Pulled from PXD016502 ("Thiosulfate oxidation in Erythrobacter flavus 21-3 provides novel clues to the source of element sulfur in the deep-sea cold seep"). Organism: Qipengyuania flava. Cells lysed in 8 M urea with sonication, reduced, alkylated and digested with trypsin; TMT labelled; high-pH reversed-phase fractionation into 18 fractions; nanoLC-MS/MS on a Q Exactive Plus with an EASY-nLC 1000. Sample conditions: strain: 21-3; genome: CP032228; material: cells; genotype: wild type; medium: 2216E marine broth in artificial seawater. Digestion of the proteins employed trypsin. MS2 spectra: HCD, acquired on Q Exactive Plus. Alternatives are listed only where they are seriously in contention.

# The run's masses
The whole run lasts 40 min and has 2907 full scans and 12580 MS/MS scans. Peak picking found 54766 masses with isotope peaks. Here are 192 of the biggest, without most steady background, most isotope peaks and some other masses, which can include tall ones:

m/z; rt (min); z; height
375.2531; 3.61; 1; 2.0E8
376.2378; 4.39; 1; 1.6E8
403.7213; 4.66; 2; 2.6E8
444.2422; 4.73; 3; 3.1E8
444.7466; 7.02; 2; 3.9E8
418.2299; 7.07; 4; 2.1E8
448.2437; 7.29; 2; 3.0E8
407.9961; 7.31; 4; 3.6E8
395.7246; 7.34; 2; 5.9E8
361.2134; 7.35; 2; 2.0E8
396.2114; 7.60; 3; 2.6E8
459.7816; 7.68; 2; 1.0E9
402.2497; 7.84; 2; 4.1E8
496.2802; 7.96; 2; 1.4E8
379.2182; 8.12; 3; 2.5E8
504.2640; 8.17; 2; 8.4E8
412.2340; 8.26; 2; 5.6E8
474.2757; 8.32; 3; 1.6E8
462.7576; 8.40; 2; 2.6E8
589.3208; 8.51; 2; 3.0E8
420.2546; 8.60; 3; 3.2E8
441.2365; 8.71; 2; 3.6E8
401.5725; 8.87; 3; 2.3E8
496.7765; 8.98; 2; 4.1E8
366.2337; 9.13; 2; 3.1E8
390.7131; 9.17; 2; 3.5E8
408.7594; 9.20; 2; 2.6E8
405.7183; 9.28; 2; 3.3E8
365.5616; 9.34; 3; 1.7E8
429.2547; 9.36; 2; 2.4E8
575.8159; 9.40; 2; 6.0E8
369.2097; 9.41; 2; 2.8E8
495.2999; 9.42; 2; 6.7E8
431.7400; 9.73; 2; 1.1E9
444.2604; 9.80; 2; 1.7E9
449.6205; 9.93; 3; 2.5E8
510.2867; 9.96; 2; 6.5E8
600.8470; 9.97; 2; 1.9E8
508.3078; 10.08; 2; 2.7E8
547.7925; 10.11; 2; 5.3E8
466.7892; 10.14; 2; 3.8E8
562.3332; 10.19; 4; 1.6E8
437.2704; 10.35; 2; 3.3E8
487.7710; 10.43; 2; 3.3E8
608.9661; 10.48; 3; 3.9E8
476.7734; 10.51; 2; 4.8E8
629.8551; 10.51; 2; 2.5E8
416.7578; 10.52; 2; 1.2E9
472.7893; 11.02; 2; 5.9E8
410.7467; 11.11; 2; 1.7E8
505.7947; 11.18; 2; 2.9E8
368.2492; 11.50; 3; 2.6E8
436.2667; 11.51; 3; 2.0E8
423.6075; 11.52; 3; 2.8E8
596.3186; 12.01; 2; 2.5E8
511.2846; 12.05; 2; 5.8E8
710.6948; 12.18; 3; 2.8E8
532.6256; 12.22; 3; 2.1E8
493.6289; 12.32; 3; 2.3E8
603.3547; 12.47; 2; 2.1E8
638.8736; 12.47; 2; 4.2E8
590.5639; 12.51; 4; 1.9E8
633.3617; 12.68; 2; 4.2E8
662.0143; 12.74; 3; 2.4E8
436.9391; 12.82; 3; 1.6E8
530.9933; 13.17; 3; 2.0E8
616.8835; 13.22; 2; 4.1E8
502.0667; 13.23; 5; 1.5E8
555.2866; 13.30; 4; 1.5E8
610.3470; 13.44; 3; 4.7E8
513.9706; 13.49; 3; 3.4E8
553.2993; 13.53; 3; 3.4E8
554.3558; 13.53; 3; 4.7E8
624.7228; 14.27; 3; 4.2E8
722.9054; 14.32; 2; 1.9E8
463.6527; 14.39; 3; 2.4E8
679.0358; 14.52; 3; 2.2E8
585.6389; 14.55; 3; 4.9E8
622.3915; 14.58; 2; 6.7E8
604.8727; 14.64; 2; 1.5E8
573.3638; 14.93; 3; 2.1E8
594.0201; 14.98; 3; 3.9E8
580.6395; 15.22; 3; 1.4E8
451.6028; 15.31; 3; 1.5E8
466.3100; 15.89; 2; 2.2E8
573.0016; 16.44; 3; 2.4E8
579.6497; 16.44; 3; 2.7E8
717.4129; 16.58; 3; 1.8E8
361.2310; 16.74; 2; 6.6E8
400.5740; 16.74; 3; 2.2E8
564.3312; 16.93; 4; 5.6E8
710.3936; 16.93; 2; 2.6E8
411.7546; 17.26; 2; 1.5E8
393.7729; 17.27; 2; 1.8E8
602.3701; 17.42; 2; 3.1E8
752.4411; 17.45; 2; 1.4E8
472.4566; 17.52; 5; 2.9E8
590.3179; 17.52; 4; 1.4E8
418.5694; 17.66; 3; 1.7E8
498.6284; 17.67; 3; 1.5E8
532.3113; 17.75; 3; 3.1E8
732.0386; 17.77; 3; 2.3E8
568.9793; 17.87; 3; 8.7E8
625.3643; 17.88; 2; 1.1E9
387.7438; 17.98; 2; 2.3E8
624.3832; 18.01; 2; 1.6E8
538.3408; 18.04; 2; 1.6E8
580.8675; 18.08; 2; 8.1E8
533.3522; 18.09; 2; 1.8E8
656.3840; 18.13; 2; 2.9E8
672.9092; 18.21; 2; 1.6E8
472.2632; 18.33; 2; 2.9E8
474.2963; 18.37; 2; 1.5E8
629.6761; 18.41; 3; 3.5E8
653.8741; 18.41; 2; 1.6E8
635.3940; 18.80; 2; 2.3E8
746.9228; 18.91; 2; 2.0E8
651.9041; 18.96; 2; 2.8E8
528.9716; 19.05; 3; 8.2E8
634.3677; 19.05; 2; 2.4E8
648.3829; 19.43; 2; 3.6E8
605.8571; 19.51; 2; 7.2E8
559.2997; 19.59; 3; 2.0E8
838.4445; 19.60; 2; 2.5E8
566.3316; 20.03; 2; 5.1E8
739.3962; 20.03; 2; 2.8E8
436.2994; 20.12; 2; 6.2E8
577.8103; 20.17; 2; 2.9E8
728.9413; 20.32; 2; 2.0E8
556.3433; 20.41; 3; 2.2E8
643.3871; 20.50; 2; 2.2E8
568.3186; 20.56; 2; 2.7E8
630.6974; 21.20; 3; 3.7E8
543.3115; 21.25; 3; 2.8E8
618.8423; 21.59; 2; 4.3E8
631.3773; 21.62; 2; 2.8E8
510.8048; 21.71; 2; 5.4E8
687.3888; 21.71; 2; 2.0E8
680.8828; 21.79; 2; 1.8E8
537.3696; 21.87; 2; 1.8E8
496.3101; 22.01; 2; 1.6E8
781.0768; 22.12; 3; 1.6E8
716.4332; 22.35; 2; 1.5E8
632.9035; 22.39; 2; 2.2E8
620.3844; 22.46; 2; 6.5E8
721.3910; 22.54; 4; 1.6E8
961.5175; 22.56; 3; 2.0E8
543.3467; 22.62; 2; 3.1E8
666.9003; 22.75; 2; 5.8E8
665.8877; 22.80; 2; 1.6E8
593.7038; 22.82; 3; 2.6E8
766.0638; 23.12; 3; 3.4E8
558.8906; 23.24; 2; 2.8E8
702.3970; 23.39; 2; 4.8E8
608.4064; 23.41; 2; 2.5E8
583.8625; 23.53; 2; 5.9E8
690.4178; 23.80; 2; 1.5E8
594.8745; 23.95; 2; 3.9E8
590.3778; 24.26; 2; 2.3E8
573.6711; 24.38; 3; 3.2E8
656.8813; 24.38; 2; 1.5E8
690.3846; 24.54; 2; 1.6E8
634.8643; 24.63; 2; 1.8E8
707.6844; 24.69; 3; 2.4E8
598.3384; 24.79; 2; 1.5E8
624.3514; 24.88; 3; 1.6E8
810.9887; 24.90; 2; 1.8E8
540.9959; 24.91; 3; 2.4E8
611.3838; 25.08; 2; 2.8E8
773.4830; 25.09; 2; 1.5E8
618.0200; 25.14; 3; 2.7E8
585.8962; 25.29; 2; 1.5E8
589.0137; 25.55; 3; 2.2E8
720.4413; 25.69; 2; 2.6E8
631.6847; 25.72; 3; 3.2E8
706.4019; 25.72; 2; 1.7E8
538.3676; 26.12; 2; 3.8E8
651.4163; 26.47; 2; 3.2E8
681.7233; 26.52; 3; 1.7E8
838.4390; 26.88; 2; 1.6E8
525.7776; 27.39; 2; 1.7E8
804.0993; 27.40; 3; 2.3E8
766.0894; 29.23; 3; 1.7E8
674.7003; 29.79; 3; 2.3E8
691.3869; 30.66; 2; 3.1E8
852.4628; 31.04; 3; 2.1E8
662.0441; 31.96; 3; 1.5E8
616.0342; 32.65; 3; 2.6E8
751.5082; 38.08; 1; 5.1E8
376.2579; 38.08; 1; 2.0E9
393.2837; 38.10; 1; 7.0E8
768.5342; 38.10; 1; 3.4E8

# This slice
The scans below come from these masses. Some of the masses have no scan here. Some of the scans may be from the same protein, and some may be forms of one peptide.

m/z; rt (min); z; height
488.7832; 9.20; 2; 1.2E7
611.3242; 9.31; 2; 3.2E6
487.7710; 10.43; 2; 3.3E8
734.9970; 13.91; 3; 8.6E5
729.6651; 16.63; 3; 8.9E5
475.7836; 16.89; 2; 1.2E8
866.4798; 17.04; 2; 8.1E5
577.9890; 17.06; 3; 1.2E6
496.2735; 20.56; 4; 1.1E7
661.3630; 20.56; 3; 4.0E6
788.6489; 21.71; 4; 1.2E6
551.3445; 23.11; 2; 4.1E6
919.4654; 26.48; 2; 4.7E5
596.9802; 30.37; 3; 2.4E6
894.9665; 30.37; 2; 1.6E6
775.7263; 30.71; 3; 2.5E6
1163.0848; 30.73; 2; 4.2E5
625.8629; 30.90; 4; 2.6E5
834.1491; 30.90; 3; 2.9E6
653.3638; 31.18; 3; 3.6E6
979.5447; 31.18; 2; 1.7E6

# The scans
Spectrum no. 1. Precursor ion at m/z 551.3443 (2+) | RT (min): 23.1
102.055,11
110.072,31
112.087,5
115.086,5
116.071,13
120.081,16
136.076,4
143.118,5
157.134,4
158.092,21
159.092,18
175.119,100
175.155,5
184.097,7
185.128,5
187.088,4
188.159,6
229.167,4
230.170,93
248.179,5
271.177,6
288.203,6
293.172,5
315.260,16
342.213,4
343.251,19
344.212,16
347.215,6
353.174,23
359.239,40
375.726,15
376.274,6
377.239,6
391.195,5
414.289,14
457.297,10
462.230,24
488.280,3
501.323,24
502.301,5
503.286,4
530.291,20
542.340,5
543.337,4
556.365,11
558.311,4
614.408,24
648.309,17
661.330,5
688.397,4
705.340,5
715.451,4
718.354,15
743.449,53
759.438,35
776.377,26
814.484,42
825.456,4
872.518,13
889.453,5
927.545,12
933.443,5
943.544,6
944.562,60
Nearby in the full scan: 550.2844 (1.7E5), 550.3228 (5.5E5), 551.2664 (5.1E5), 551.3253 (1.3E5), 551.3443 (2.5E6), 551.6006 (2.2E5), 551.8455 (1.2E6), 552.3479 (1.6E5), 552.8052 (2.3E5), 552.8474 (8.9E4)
Proposed peptide: [TMT6plex]-IASLEALR (confidence 99%)
Protein: MerR family transcriptional regulator (D0Y83_01505, A0A5P6N7V2, Qipengyuania flava)
Fragment annotation:
102.06,immonium E
112.09,immonium R-NH3
157.13,internal-AL-CO
158.09,y1-NH3
175.12,y1
185.13,internal-AL
230.17,intact tag
271.18,y2-NH3
288.20,y2
315.26,a1
342.21,y3-NH3
343.25,b1
359.24,y3
414.29,b2
488.28,y4
501.32,b3
542.34,p-H2O++
614.41,b4
688.40,y6
715.45,a5
743.45,b5
759.44,y7
814.48,b6

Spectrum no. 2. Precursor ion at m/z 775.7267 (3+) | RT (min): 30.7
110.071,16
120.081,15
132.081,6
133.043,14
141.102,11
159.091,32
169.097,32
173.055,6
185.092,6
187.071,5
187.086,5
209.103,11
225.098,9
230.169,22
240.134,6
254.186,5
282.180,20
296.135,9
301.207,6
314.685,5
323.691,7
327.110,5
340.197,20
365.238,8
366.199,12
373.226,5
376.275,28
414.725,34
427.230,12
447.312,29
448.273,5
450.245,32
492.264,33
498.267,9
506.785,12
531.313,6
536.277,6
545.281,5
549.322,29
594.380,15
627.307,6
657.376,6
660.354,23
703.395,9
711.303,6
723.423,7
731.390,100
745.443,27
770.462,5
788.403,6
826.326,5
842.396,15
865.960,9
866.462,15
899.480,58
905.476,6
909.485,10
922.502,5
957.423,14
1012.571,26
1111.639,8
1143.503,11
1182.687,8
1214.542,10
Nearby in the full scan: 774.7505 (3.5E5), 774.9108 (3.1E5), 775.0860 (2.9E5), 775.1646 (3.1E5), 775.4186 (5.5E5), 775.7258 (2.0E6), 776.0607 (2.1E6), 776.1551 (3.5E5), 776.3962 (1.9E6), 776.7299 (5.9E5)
Proposed peptide: [TMT6plex]-FDPAAPALVAWDGSAEASHAL (confidence 99%)
Protein: Universal stress protein (D0Y83_07775, A0A3T1CHB1, Qipengyuania flava)
Fragment annotation:
110.07,immonium H
120.08,immonium F
141.10,internal-PA-CO
159.09,immonium W
169.10,internal-PA
173.06,internal-DG
209.10,internal-HA
225.10,internal-SH
230.17,intact tag
240.13,internal-PAA
282.18,internal-PAL
296.14,internal-ASH
340.20,y3
427.23,y4
492.26,b2
498.27,y5
627.31,y6
660.35,b4
703.40,a5
731.39,b5
842.40,y9
899.48,b7
957.42,y10
1012.57,b8
1111.64,b9
1143.50,y11
1214.54,y12

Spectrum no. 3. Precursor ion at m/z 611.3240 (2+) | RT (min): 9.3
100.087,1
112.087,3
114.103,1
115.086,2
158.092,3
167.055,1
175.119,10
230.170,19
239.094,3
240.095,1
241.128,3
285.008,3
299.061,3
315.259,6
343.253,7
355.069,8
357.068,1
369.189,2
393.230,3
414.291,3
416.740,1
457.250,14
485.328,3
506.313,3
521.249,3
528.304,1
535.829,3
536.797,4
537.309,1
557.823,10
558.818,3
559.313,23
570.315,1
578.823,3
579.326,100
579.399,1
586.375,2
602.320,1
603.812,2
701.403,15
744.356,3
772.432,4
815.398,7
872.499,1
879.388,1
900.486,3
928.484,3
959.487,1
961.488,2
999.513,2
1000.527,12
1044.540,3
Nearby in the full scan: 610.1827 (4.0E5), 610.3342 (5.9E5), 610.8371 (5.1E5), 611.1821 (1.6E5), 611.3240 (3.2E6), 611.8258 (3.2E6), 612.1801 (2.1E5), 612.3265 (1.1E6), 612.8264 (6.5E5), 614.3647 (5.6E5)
Proposed peptide: [TMT6plex]-IAATDAQM[Oxidation]R (confidence 99%)
Protein: Efflux transporter outer membrane subunit (D0Y83_04735, A0A5P6N9L7, Qipengyuania flava)
Fragment annotation:
112.09,immonium R-NH3
158.09,y1-NH3
175.12,y1
230.17,intact tag
315.26,a1
343.25,b1
414.29,b2
457.25,y4-CH4SO
485.33,b3
521.25,y4
579.33,p-CH4SO++
586.38,b4
602.32,p-H2O++
701.40,b5
744.36,y7-CH4SO
772.43,b6
815.40,y8-CH4SO
872.50,a7
879.39,y8
900.49,b7

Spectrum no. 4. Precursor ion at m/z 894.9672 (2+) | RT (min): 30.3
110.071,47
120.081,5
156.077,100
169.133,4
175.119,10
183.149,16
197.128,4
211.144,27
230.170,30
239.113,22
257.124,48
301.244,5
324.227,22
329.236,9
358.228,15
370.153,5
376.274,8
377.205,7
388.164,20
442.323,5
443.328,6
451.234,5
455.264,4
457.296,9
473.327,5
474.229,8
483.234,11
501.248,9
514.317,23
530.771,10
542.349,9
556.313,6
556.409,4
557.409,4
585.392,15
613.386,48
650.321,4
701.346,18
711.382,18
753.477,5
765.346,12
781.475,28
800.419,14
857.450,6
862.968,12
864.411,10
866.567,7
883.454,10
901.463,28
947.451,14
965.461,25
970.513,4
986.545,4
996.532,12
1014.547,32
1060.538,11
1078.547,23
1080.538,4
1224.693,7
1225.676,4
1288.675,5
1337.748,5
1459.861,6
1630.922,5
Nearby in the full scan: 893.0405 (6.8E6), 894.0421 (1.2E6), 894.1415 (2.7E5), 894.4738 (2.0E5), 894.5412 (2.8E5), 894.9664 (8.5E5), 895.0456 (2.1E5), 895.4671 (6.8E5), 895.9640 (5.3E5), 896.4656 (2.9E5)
Proposed peptide: [TMT6plex]-M[Oxidation]LC[Carbamidomethyl]DVTIPLLMTH (confidence 99%)
Protein: Universal stress protein (D0Y83_07775, A0A3T1CHB1, Qipengyuania flava)
Fragment annotation:
110.07,immonium H
156.08,y1
183.15,internal-IP-CO
211.14,internal-IP
230.17,intact tag
239.11,y2-H2O
257.12,y2
324.23,internal-IPL
370.15,y3-H2O
377.21,b1
388.16,y3
455.26,internal-PLLM
483.23,y4-H2O
501.25,y4
556.31,internal-PLLMT
650.32,b3
701.35,b4-CH4SO
711.38,y6
765.35,b4
800.42,b5-CH4SO
862.97,p-CH4SO++
864.41,b5
901.46,b6-CH4SO
947.45,b6-H2O
965.46,b6
1014.55,b7-CH4SO
1060.54,b7-H2O
1078.55,b7
1288.68,b9

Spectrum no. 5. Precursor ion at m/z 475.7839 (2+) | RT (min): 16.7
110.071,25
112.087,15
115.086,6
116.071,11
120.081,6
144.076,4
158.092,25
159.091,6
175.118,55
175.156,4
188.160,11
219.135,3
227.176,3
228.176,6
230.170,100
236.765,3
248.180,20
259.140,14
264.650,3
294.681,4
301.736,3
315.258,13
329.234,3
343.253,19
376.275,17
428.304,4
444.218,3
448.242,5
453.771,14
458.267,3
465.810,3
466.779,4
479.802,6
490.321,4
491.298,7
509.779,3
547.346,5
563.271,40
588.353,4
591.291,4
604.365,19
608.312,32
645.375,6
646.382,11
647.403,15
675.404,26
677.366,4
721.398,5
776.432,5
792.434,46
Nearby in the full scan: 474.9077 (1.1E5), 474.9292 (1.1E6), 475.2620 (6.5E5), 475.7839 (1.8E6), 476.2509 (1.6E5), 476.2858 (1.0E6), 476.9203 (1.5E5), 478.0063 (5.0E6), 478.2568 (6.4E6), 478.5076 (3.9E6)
Proposed peptide: [TMT6plex]-IFGGATR (confidence 99%)
Protein: Universal stress protein (D0Y83_07775, A0A3T1CHB1, Qipengyuania flava)
Fragment annotation:
112.09,immonium R-NH3
120.08,immonium F
158.09,y1-NH3
175.12,y1
230.17,intact tag
259.14,y2-NH3
315.26,a1
343.25,b1
444.22,y5-NH3
466.78,p-H2O++
490.32,b2
547.35,b3
591.29,y6-NH3
604.37,b4
608.31,y6
647.40,a5
675.40,b5

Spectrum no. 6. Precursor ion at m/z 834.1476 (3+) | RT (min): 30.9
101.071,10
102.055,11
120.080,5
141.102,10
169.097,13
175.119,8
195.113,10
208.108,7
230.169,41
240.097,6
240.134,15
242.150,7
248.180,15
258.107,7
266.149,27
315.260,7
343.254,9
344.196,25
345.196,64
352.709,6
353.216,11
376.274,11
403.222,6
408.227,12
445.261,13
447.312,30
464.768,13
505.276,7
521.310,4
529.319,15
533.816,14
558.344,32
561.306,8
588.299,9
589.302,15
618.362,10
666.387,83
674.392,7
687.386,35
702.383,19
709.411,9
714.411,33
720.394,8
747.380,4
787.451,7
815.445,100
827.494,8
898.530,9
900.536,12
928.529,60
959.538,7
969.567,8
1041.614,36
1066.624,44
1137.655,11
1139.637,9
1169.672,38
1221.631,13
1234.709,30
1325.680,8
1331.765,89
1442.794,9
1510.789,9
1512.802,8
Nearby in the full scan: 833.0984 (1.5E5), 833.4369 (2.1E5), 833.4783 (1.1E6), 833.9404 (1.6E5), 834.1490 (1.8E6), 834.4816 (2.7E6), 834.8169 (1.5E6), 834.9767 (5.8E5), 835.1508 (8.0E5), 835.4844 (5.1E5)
Proposed peptide: [TMT6plex]-GGTLEQLIQPPAPAALPSELLR (confidence 99%)
Protein: Efflux transporter outer membrane subunit (D0Y83_04735, A0A5P6N9L7, Qipengyuania flava)
Fragment annotation:
101.07,immonium Q
102.06,immonium E
141.10,internal-PA-CO
169.10,internal-PA
175.12,y1
195.11,internal-PP
230.17,intact tag
240.10,internal-EQ-H2O
240.13,internal-APA
242.15,internal-QL
258.11,internal-EQ
266.15,internal-PPA
353.22,internal-PAAL
408.23,internal-PAPAA
445.26,b3
505.28,internal-PPAPAA
521.31,internal-PAPAAL
533.82,y10++
558.34,b4
666.39,y13++
687.39,b5
714.41,y6
787.45,a6
815.45,b6
827.49,y7
898.53,y8
900.54,a7
928.53,b7
969.57,y9
1041.61,b8
1066.62,y10
1137.66,y11
1169.67,b9
1234.71,y12
1331.77,y13
1442.79,y14-NH3

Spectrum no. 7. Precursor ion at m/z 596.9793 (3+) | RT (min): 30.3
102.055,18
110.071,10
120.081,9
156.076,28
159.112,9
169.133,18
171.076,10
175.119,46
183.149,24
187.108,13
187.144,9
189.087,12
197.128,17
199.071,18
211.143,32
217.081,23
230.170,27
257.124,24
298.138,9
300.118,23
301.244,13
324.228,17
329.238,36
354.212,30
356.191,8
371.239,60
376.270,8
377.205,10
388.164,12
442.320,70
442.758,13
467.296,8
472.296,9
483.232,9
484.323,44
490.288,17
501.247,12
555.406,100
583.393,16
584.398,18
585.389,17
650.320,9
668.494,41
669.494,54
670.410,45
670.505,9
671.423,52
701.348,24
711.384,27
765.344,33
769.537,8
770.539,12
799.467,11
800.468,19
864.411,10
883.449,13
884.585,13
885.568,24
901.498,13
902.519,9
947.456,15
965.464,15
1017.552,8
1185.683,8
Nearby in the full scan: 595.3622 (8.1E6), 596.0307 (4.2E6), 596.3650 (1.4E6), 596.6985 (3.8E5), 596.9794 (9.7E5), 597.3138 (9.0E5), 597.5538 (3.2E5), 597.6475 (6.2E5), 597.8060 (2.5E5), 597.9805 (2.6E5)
Same neutral mass as scan 4, at another charge and at about the same time. Recurring here: that scan's b4, b5, b6, y1, y2, y3, y4 and y6.
Proposed peptide: [TMT6plex]-M[Oxidation]LC[Carbamidomethyl]DVTIPLLMTH (confidence 99%)
Protein: Universal stress protein (D0Y83_07775, A0A3T1CHB1, Qipengyuania flava)
Fragment annotation:
110.07,immonium H
156.08,y1
230.17,intact tag
257.12,y2
377.21,b1
388.16,y3
483.23,y4-H2O
490.29,b2
501.25,y4
650.32,b3
701.35,b4-CH4SO
711.38,y6
765.34,b4
864.41,b5
947.46,b6-H2O
965.46,b6

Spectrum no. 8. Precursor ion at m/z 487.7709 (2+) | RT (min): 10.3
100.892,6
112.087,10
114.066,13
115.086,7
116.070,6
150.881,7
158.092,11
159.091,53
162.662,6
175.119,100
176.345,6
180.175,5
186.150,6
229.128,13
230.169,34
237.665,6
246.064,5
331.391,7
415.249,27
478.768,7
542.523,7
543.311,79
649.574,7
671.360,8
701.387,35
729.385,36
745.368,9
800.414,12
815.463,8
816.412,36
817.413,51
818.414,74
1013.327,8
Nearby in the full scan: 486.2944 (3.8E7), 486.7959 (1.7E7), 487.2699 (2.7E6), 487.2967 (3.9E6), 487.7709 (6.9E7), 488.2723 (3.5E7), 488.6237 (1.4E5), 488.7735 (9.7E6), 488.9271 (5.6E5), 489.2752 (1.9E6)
Proposed peptide: [TMT6plex]-GQAGWAR (confidence 65%)
Protein: Protein TonB (EKJ_02590, A0A3T1CEM8, Qipengyuania flava), if the peptide is right
Fragment annotation:
112.09,immonium R-NH3
158.09,y1-NH3
159.09,immonium W
175.12,y1
229.13,y2-NH3
230.17,intact tag
415.25,b2
478.77,p-H2O++
543.31,b4
701.39,a5
729.39,b5

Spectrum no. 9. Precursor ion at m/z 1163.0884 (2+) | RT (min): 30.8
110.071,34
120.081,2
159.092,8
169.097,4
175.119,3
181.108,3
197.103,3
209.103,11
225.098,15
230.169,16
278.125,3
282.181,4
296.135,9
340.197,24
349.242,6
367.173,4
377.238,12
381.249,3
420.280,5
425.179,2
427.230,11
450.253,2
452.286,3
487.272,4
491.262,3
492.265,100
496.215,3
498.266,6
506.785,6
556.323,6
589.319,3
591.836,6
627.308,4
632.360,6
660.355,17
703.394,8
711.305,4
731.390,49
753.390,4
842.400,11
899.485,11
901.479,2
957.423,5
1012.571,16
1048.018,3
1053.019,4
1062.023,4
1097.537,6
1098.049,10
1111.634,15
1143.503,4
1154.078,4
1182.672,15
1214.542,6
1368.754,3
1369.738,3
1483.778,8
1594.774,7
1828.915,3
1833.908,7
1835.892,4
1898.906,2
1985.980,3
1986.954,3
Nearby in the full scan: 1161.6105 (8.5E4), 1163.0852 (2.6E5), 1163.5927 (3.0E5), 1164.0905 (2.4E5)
Same neutral mass as scan 2, in a different charge state and at about the same time. Shared peaks include scan 2's y3, y4, y5, y6, y9, y10, y11 and y12.
Proposed peptide: [TMT6plex]-FDPAAPALVAWDGSAEASHAL (confidence 99%)
Protein: Universal stress protein (D0Y83_07775, A0A3T1CHB1, Qipengyuania flava)
Fragment annotation:
110.07,immonium H
120.08,immonium F
159.09,immonium W
169.10,internal-PA
181.11,internal-HA-CO
197.10,internal-SH-CO
209.10,internal-HA
225.10,internal-SH
230.17,intact tag
278.13,internal-ASH-H2O
282.18,internal-PAL
296.14,internal-ASH
340.20,y3
349.24,a1
367.17,internal-ASHA
377.24,b1
381.25,internal-PALV
425.18,internal-EASH
427.23,y4
452.29,internal-PALVA
492.27,b2
498.27,y5
589.32,b3
627.31,y6
632.36,a4
660.36,b4
703.39,a5
731.39,b5
842.40,y9
899.49,b7
957.42,y10
1012.57,b8
1053.02,b19-H2O++
1062.02,b19++
1097.54,b20++
1111.63,b9
1143.50,y11
1154.08,p-H2O++
1182.67,b10
1214.54,y12
1368.75,b11
1483.78,b12
1594.77,y16
1833.91,y19
1985.98,b18

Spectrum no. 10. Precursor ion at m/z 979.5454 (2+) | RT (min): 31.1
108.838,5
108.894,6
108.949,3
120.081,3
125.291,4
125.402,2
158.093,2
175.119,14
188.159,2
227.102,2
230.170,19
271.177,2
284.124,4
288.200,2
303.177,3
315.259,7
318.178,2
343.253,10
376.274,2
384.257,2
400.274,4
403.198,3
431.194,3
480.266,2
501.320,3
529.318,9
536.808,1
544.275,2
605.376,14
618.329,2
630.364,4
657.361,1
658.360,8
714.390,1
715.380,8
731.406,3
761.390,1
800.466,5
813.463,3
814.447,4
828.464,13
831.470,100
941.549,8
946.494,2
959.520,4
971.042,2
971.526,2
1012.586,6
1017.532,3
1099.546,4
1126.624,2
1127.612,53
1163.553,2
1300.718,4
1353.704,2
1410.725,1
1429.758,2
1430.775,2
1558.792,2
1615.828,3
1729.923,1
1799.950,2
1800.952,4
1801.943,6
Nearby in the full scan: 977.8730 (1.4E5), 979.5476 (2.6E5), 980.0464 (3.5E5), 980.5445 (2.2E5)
Proposed peptide: [TMT6plex]-LGEEGLIADPEGFLLR (confidence 99%)
Protein: Endolytic murein transglycosylase (mltG, A0A5P6NBG2, Qipengyuania flava)
Fragment annotation:
120.08,immonium F
158.09,y1-NH3
175.12,y1
227.10,internal-PE
230.17,intact tag
271.18,y2-NH3
284.12,internal-ADP
288.20,y2
315.26,a1
318.18,internal-GFL
343.25,b1
384.26,y3-NH3
400.27,b2
431.19,internal-PEGF
501.32,a3
529.32,b3
544.28,internal-PEGFL
605.38,y5
630.36,a4
657.36,internal-PEGFLL
658.36,b4
715.38,b5
800.47,a6
813.46,y7-H2O
814.45,y7-NH3
828.46,b6
831.47,y7
941.55,b7
946.49,y8
1012.59,b8
1017.53,y9
1127.61,b9
1300.72,y12
1353.70,b11
1410.73,b12
1429.76,y13
1615.83,y15

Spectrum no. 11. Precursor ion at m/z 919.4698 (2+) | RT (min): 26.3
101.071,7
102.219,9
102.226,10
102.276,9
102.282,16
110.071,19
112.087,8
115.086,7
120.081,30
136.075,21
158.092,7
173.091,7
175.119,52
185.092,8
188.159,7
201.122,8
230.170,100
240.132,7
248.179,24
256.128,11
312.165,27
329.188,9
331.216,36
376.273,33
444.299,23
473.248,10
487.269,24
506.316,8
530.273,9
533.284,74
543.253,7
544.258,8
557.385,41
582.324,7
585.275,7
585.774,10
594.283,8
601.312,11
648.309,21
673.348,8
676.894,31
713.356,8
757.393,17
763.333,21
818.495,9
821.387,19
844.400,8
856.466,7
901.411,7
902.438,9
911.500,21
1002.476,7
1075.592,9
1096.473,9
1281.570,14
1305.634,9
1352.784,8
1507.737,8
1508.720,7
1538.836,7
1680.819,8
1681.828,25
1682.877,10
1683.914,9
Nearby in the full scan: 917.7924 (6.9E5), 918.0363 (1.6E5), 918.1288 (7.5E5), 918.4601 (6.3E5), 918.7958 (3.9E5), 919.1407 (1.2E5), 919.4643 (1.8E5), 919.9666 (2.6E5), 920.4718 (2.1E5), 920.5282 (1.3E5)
Proposed peptide: [TMT6plex]-TILFNAADDDGFPGR (confidence 99%)
Protein: Universal stress protein (D0Y83_07775, A0A3T1CHB1, Qipengyuania flava)
Fragment annotation:
112.09,immonium R-NH3
120.08,immonium F
158.09,y1-NH3
175.12,y1
230.17,intact tag
312.17,y3-NH3
329.19,y3
331.22,b1
444.30,b2
533.28,y5
557.39,b3
648.31,y6
763.33,y7
818.50,b5
1075.59,b8
1305.63,b10

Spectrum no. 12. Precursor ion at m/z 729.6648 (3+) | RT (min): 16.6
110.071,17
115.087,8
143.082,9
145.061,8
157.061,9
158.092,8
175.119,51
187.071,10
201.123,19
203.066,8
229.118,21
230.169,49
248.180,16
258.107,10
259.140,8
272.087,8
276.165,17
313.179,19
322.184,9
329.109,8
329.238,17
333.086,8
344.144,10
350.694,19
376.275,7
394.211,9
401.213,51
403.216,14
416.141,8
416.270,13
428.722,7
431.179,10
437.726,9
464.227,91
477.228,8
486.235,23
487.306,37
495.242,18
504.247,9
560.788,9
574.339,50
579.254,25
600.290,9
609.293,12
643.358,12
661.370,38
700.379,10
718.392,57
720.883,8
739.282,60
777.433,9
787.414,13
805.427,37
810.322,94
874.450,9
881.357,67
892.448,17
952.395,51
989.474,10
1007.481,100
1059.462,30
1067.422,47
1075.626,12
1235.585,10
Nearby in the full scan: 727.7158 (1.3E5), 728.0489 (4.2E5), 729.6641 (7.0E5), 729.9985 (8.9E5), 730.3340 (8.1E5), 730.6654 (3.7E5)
Proposed peptide: [TMT6plex]-VSASSGSSDLDAAAC[Carbamidomethyl]DGMTR (confidence 99%)
Protein: Protein TonB (EKJ_02590, A0A3T1CEM8, Qipengyuania flava)
Fragment annotation:
115.09,internal-AA-CO
143.08,internal-AA
145.06,internal-SG
158.09,y1-NH3
175.12,y1
187.07,internal-DA
201.12,internal-DL-CO
203.07,internal-SD
229.12,internal-DL
230.17,intact tag
258.11,internal-DAA
259.14,y2-NH3
276.17,y2
329.24,b1
333.09,internal-C[Carbamidomethyl]DG
344.14,internal-DLD
416.27,b2
431.18,internal-SDLD
464.23,y4
487.31,b3
574.34,b4
579.25,y5
643.36,b5-H2O
661.37,b5
700.38,b6-H2O
718.39,b6
739.28,y6
777.43,a7
787.41,b7-H2O
805.43,b7
810.32,y7
874.45,b8-H2O
881.36,y8
892.45,b8
952.40,y9
989.47,b9-H2O
1007.48,b9
1067.42,y10
1235.59,b11

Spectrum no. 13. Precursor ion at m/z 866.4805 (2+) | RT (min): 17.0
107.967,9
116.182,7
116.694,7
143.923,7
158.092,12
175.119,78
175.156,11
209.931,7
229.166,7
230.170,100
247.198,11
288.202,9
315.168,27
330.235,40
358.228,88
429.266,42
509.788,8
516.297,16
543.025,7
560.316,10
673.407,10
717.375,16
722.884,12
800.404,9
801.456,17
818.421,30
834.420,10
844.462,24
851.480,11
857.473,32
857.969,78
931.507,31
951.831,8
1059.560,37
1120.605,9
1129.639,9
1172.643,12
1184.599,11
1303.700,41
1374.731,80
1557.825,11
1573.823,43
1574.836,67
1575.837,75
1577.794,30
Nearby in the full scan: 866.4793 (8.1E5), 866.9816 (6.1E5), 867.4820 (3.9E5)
Proposed peptide: [TMT6plex]-QASSNTIQISNAIR (confidence 99%)
Protein: Efflux RND transporter permease subunit (D0Y83_15370, A0A5P6NEV0, Qipengyuania flava)
Fragment annotation:
158.09,y1-NH3
175.12,y1
230.17,intact tag
288.20,y2
315.17,internal-ISN
330.24,a1
358.23,b1
429.27,b2
516.30,b3
560.32,y5
673.41,y6
717.38,b5
800.40,b6-H2O
801.46,y7
818.42,b6
857.47,p-H2O++
857.97,p-NH3++
931.51,b7
1059.56,b8
1129.64,y10
1172.64,b9
1303.70,y12
1374.73,y13
1557.83,b13

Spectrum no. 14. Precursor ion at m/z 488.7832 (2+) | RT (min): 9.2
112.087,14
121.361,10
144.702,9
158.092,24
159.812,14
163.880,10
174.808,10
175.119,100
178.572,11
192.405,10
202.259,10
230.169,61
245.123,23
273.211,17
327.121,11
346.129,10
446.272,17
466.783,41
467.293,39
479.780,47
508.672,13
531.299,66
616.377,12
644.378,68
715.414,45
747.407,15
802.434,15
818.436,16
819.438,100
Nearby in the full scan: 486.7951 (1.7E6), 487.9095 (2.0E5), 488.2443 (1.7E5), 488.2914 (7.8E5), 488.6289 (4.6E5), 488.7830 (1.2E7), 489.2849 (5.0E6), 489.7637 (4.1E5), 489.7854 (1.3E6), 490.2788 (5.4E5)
Proposed peptide: [TMT6plex]-ATELASR (confidence 65%)
Protein: Efflux transporter outer membrane subunit (D0Y83_04735, A0A5P6N9L7, Qipengyuania flava), if the peptide is right
Fragment annotation:
112.09,immonium R-NH3
158.09,y1-NH3
175.12,y1
230.17,intact tag
245.12,y2-NH3
273.21,a1
446.27,y4
479.78,p-H2O++
531.30,b3
644.38,b4
715.41,b5

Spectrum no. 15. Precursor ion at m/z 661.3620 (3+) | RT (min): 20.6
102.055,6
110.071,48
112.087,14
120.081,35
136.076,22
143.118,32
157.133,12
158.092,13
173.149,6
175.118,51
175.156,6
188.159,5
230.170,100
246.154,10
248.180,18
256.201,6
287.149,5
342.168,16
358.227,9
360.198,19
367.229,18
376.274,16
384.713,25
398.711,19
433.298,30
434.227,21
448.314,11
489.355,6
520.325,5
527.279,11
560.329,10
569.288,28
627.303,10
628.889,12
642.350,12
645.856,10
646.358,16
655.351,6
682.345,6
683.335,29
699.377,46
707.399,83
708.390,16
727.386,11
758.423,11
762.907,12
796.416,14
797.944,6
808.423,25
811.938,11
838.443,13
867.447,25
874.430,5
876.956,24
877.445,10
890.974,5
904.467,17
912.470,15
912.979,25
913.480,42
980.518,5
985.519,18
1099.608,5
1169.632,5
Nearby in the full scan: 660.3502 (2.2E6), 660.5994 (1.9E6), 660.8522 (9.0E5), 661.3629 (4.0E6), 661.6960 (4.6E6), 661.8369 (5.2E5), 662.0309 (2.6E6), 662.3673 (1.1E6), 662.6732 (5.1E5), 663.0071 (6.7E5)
Proposed peptide: [TMT6plex]-HSDGGIALFRPLENAR (confidence 99%)
Protein: Branched-chain-amino-acid aminotransferase (D0Y83_08555, A0A5P6NDP3, Qipengyuania flava)
Fragment annotation:
102.06,immonium E
110.07,immonium H
112.09,immonium R-NH3
120.08,immonium F
158.09,y1-NH3
175.12,y1
230.17,intact tag
246.15,y2
342.17,b5++
360.20,y3
367.23,b1
398.71,b6++
434.23,b7++
569.29,b3
642.35,b10++
655.35,p-H2O+++
682.35,y6-NH3
683.34,b5
699.38,y6
707.40,y13++
796.42,b6
808.42,y15++
811.94,b13++
838.44,y7-NH3
867.45,b7
980.52,b8
985.52,y8-NH3
1169.63,y10-NH3

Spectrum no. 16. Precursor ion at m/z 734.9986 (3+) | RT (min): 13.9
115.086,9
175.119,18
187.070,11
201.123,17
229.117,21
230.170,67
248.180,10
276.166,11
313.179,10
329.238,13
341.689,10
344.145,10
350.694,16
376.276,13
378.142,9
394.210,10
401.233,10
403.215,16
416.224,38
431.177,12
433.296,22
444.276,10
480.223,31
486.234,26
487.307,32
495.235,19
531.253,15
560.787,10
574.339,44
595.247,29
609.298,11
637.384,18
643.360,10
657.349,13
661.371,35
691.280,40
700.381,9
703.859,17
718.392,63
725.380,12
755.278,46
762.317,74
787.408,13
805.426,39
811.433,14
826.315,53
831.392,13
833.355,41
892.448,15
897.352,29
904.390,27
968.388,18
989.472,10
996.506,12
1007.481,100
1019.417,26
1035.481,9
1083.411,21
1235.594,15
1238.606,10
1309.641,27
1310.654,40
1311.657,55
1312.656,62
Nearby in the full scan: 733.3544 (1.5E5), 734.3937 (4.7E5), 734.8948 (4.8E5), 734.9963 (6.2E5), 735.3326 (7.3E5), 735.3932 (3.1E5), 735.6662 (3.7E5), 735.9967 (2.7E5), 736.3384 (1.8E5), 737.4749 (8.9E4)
Compared with scan 12, this peptide measures about 16.00 Da heavier. The peaks in common include that scan's b5, b6, b7, b8, b9, b11, y1 and y2. Moved by the same mass: that scan's y4 to 480.22, y5 to 595.25, y6 to 755.28, y7 to 826.32, y8 to 897.35.
Proposed peptide: [TMT6plex]-VSASSGSSDLDAAAC[Carbamidomethyl]DGM[Oxidation]TR (confidence 99%)
Protein: Protein TonB (EKJ_02590, A0A3T1CEM8, Qipengyuania flava)
Fragment annotation:
175.12,y1
187.07,internal-DA
201.12,internal-DL-CO
229.12,internal-DL
230.17,intact tag
276.17,y2
329.24,b1
344.15,internal-DLD
378.14,y6++
416.22,y4-CH4SO
431.18,internal-SDLD
480.22,y4
487.31,b3
531.25,y5-CH4SO
574.34,b4
595.25,y5
643.36,b5-H2O
661.37,b5
691.28,y6-CH4SO
700.38,b6-H2O
718.39,b6
755.28,y6
762.32,y7-CH4SO
787.41,b7-H2O
805.43,b7
826.32,y7
833.36,y8-CH4SO
892.45,b8
897.35,y8
904.39,y9-CH4SO
968.39,y9
989.47,b9-H2O
1007.48,b9
1019.42,y10-CH4SO
1083.41,y10
1235.59,b11

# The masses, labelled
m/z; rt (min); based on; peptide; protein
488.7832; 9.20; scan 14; [TMT6plex]-ATELASR (uncertain); Efflux transporter outer membrane subunit (A0A5P6N9L7), if the peptide is right
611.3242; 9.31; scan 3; [TMT6plex]-IAATDAQM[Oxidation]R; Efflux transporter outer membrane subunit (A0A5P6N9L7)
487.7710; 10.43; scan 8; [TMT6plex]-GQAGWAR (uncertain); Protein TonB (A0A3T1CEM8), if the peptide is right
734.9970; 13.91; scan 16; [TMT6plex]-VSASSGSSDLDAAAC[Carbamidomethyl]DGM[Oxidation]TR; Protein TonB (A0A3T1CEM8)
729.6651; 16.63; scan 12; [TMT6plex]-VSASSGSSDLDAAAC[Carbamidomethyl]DGMTR; Protein TonB (A0A3T1CEM8)
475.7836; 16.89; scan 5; [TMT6plex]-IFGGATR; Universal stress protein (A0A3T1CHB1)
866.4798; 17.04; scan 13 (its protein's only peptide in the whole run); [TMT6plex]-QASSNTIQISNAIR; Efflux RND transporter permease subunit (A0A5P6NEV0) (rests on one peptide)
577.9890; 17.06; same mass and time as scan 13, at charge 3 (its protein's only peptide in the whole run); [TMT6plex]-QASSNTIQISNAIR; Efflux RND transporter permease subunit (A0A5P6NEV0) (rests on one peptide)
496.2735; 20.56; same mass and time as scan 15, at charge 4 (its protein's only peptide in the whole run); [TMT6plex]-HSDGGIALFRPLENAR; Branched-chain-amino-acid aminotransferase (A0A5P6NDP3) (rests on one peptide)
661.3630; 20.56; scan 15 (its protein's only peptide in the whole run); [TMT6plex]-HSDGGIALFRPLENAR; Branched-chain-amino-acid aminotransferase (A0A5P6NDP3) (rests on one peptide)
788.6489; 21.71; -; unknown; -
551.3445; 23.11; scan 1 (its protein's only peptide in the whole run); [TMT6plex]-IASLEALR; MerR family transcriptional regulator (A0A5P6N7V2) (rests on one peptide)
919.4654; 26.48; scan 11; [TMT6plex]-TILFNAADDDGFPGR; Universal stress protein (A0A3T1CHB1)
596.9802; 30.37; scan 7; [TMT6plex]-M[Oxidation]LC[Carbamidomethyl]DVTIPLLMTH; Universal stress protein (A0A3T1CHB1)
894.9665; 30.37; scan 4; [TMT6plex]-M[Oxidation]LC[Carbamidomethyl]DVTIPLLMTH; Universal stress protein (A0A3T1CHB1)
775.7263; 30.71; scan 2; [TMT6plex]-FDPAAPALVAWDGSAEASHAL; Universal stress protein (A0A3T1CHB1)
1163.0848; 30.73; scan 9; [TMT6plex]-FDPAAPALVAWDGSAEASHAL; Universal stress protein (A0A3T1CHB1)
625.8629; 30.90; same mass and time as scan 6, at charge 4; [TMT6plex]-GGTLEQLIQPPAPAALPSELLR; Efflux transporter outer membrane subunit (A0A5P6N9L7)
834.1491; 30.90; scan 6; [TMT6plex]-GGTLEQLIQPPAPAALPSELLR; Efflux transporter outer membrane subunit (A0A5P6N9L7)
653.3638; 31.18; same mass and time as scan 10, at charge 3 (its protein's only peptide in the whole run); [TMT6plex]-LGEEGLIADPEGFLLR; mltG (rests on one peptide)
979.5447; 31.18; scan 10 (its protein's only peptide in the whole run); [TMT6plex]-LGEEGLIADPEGFLLR; mltG (rests on one peptide)

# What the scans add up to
- Scans 2, 4, 5, 7, 9 and 11: 4 peptides of Universal stress protein (D0Y83_07775, A0A3T1CHB1, Qipengyuania flava). These scans cover residues 3-17, 144-164, 252-258 and 260-272 of its 272 residues.
- Scans 3 and 6: 2 peptides of Efflux transporter outer membrane subunit (D0Y83_04735, A0A5P6N9L7, Qipengyuania flava). These scans cover residues 256-277 and 289-297 of its 455 residues. Scan 14 may belong here too.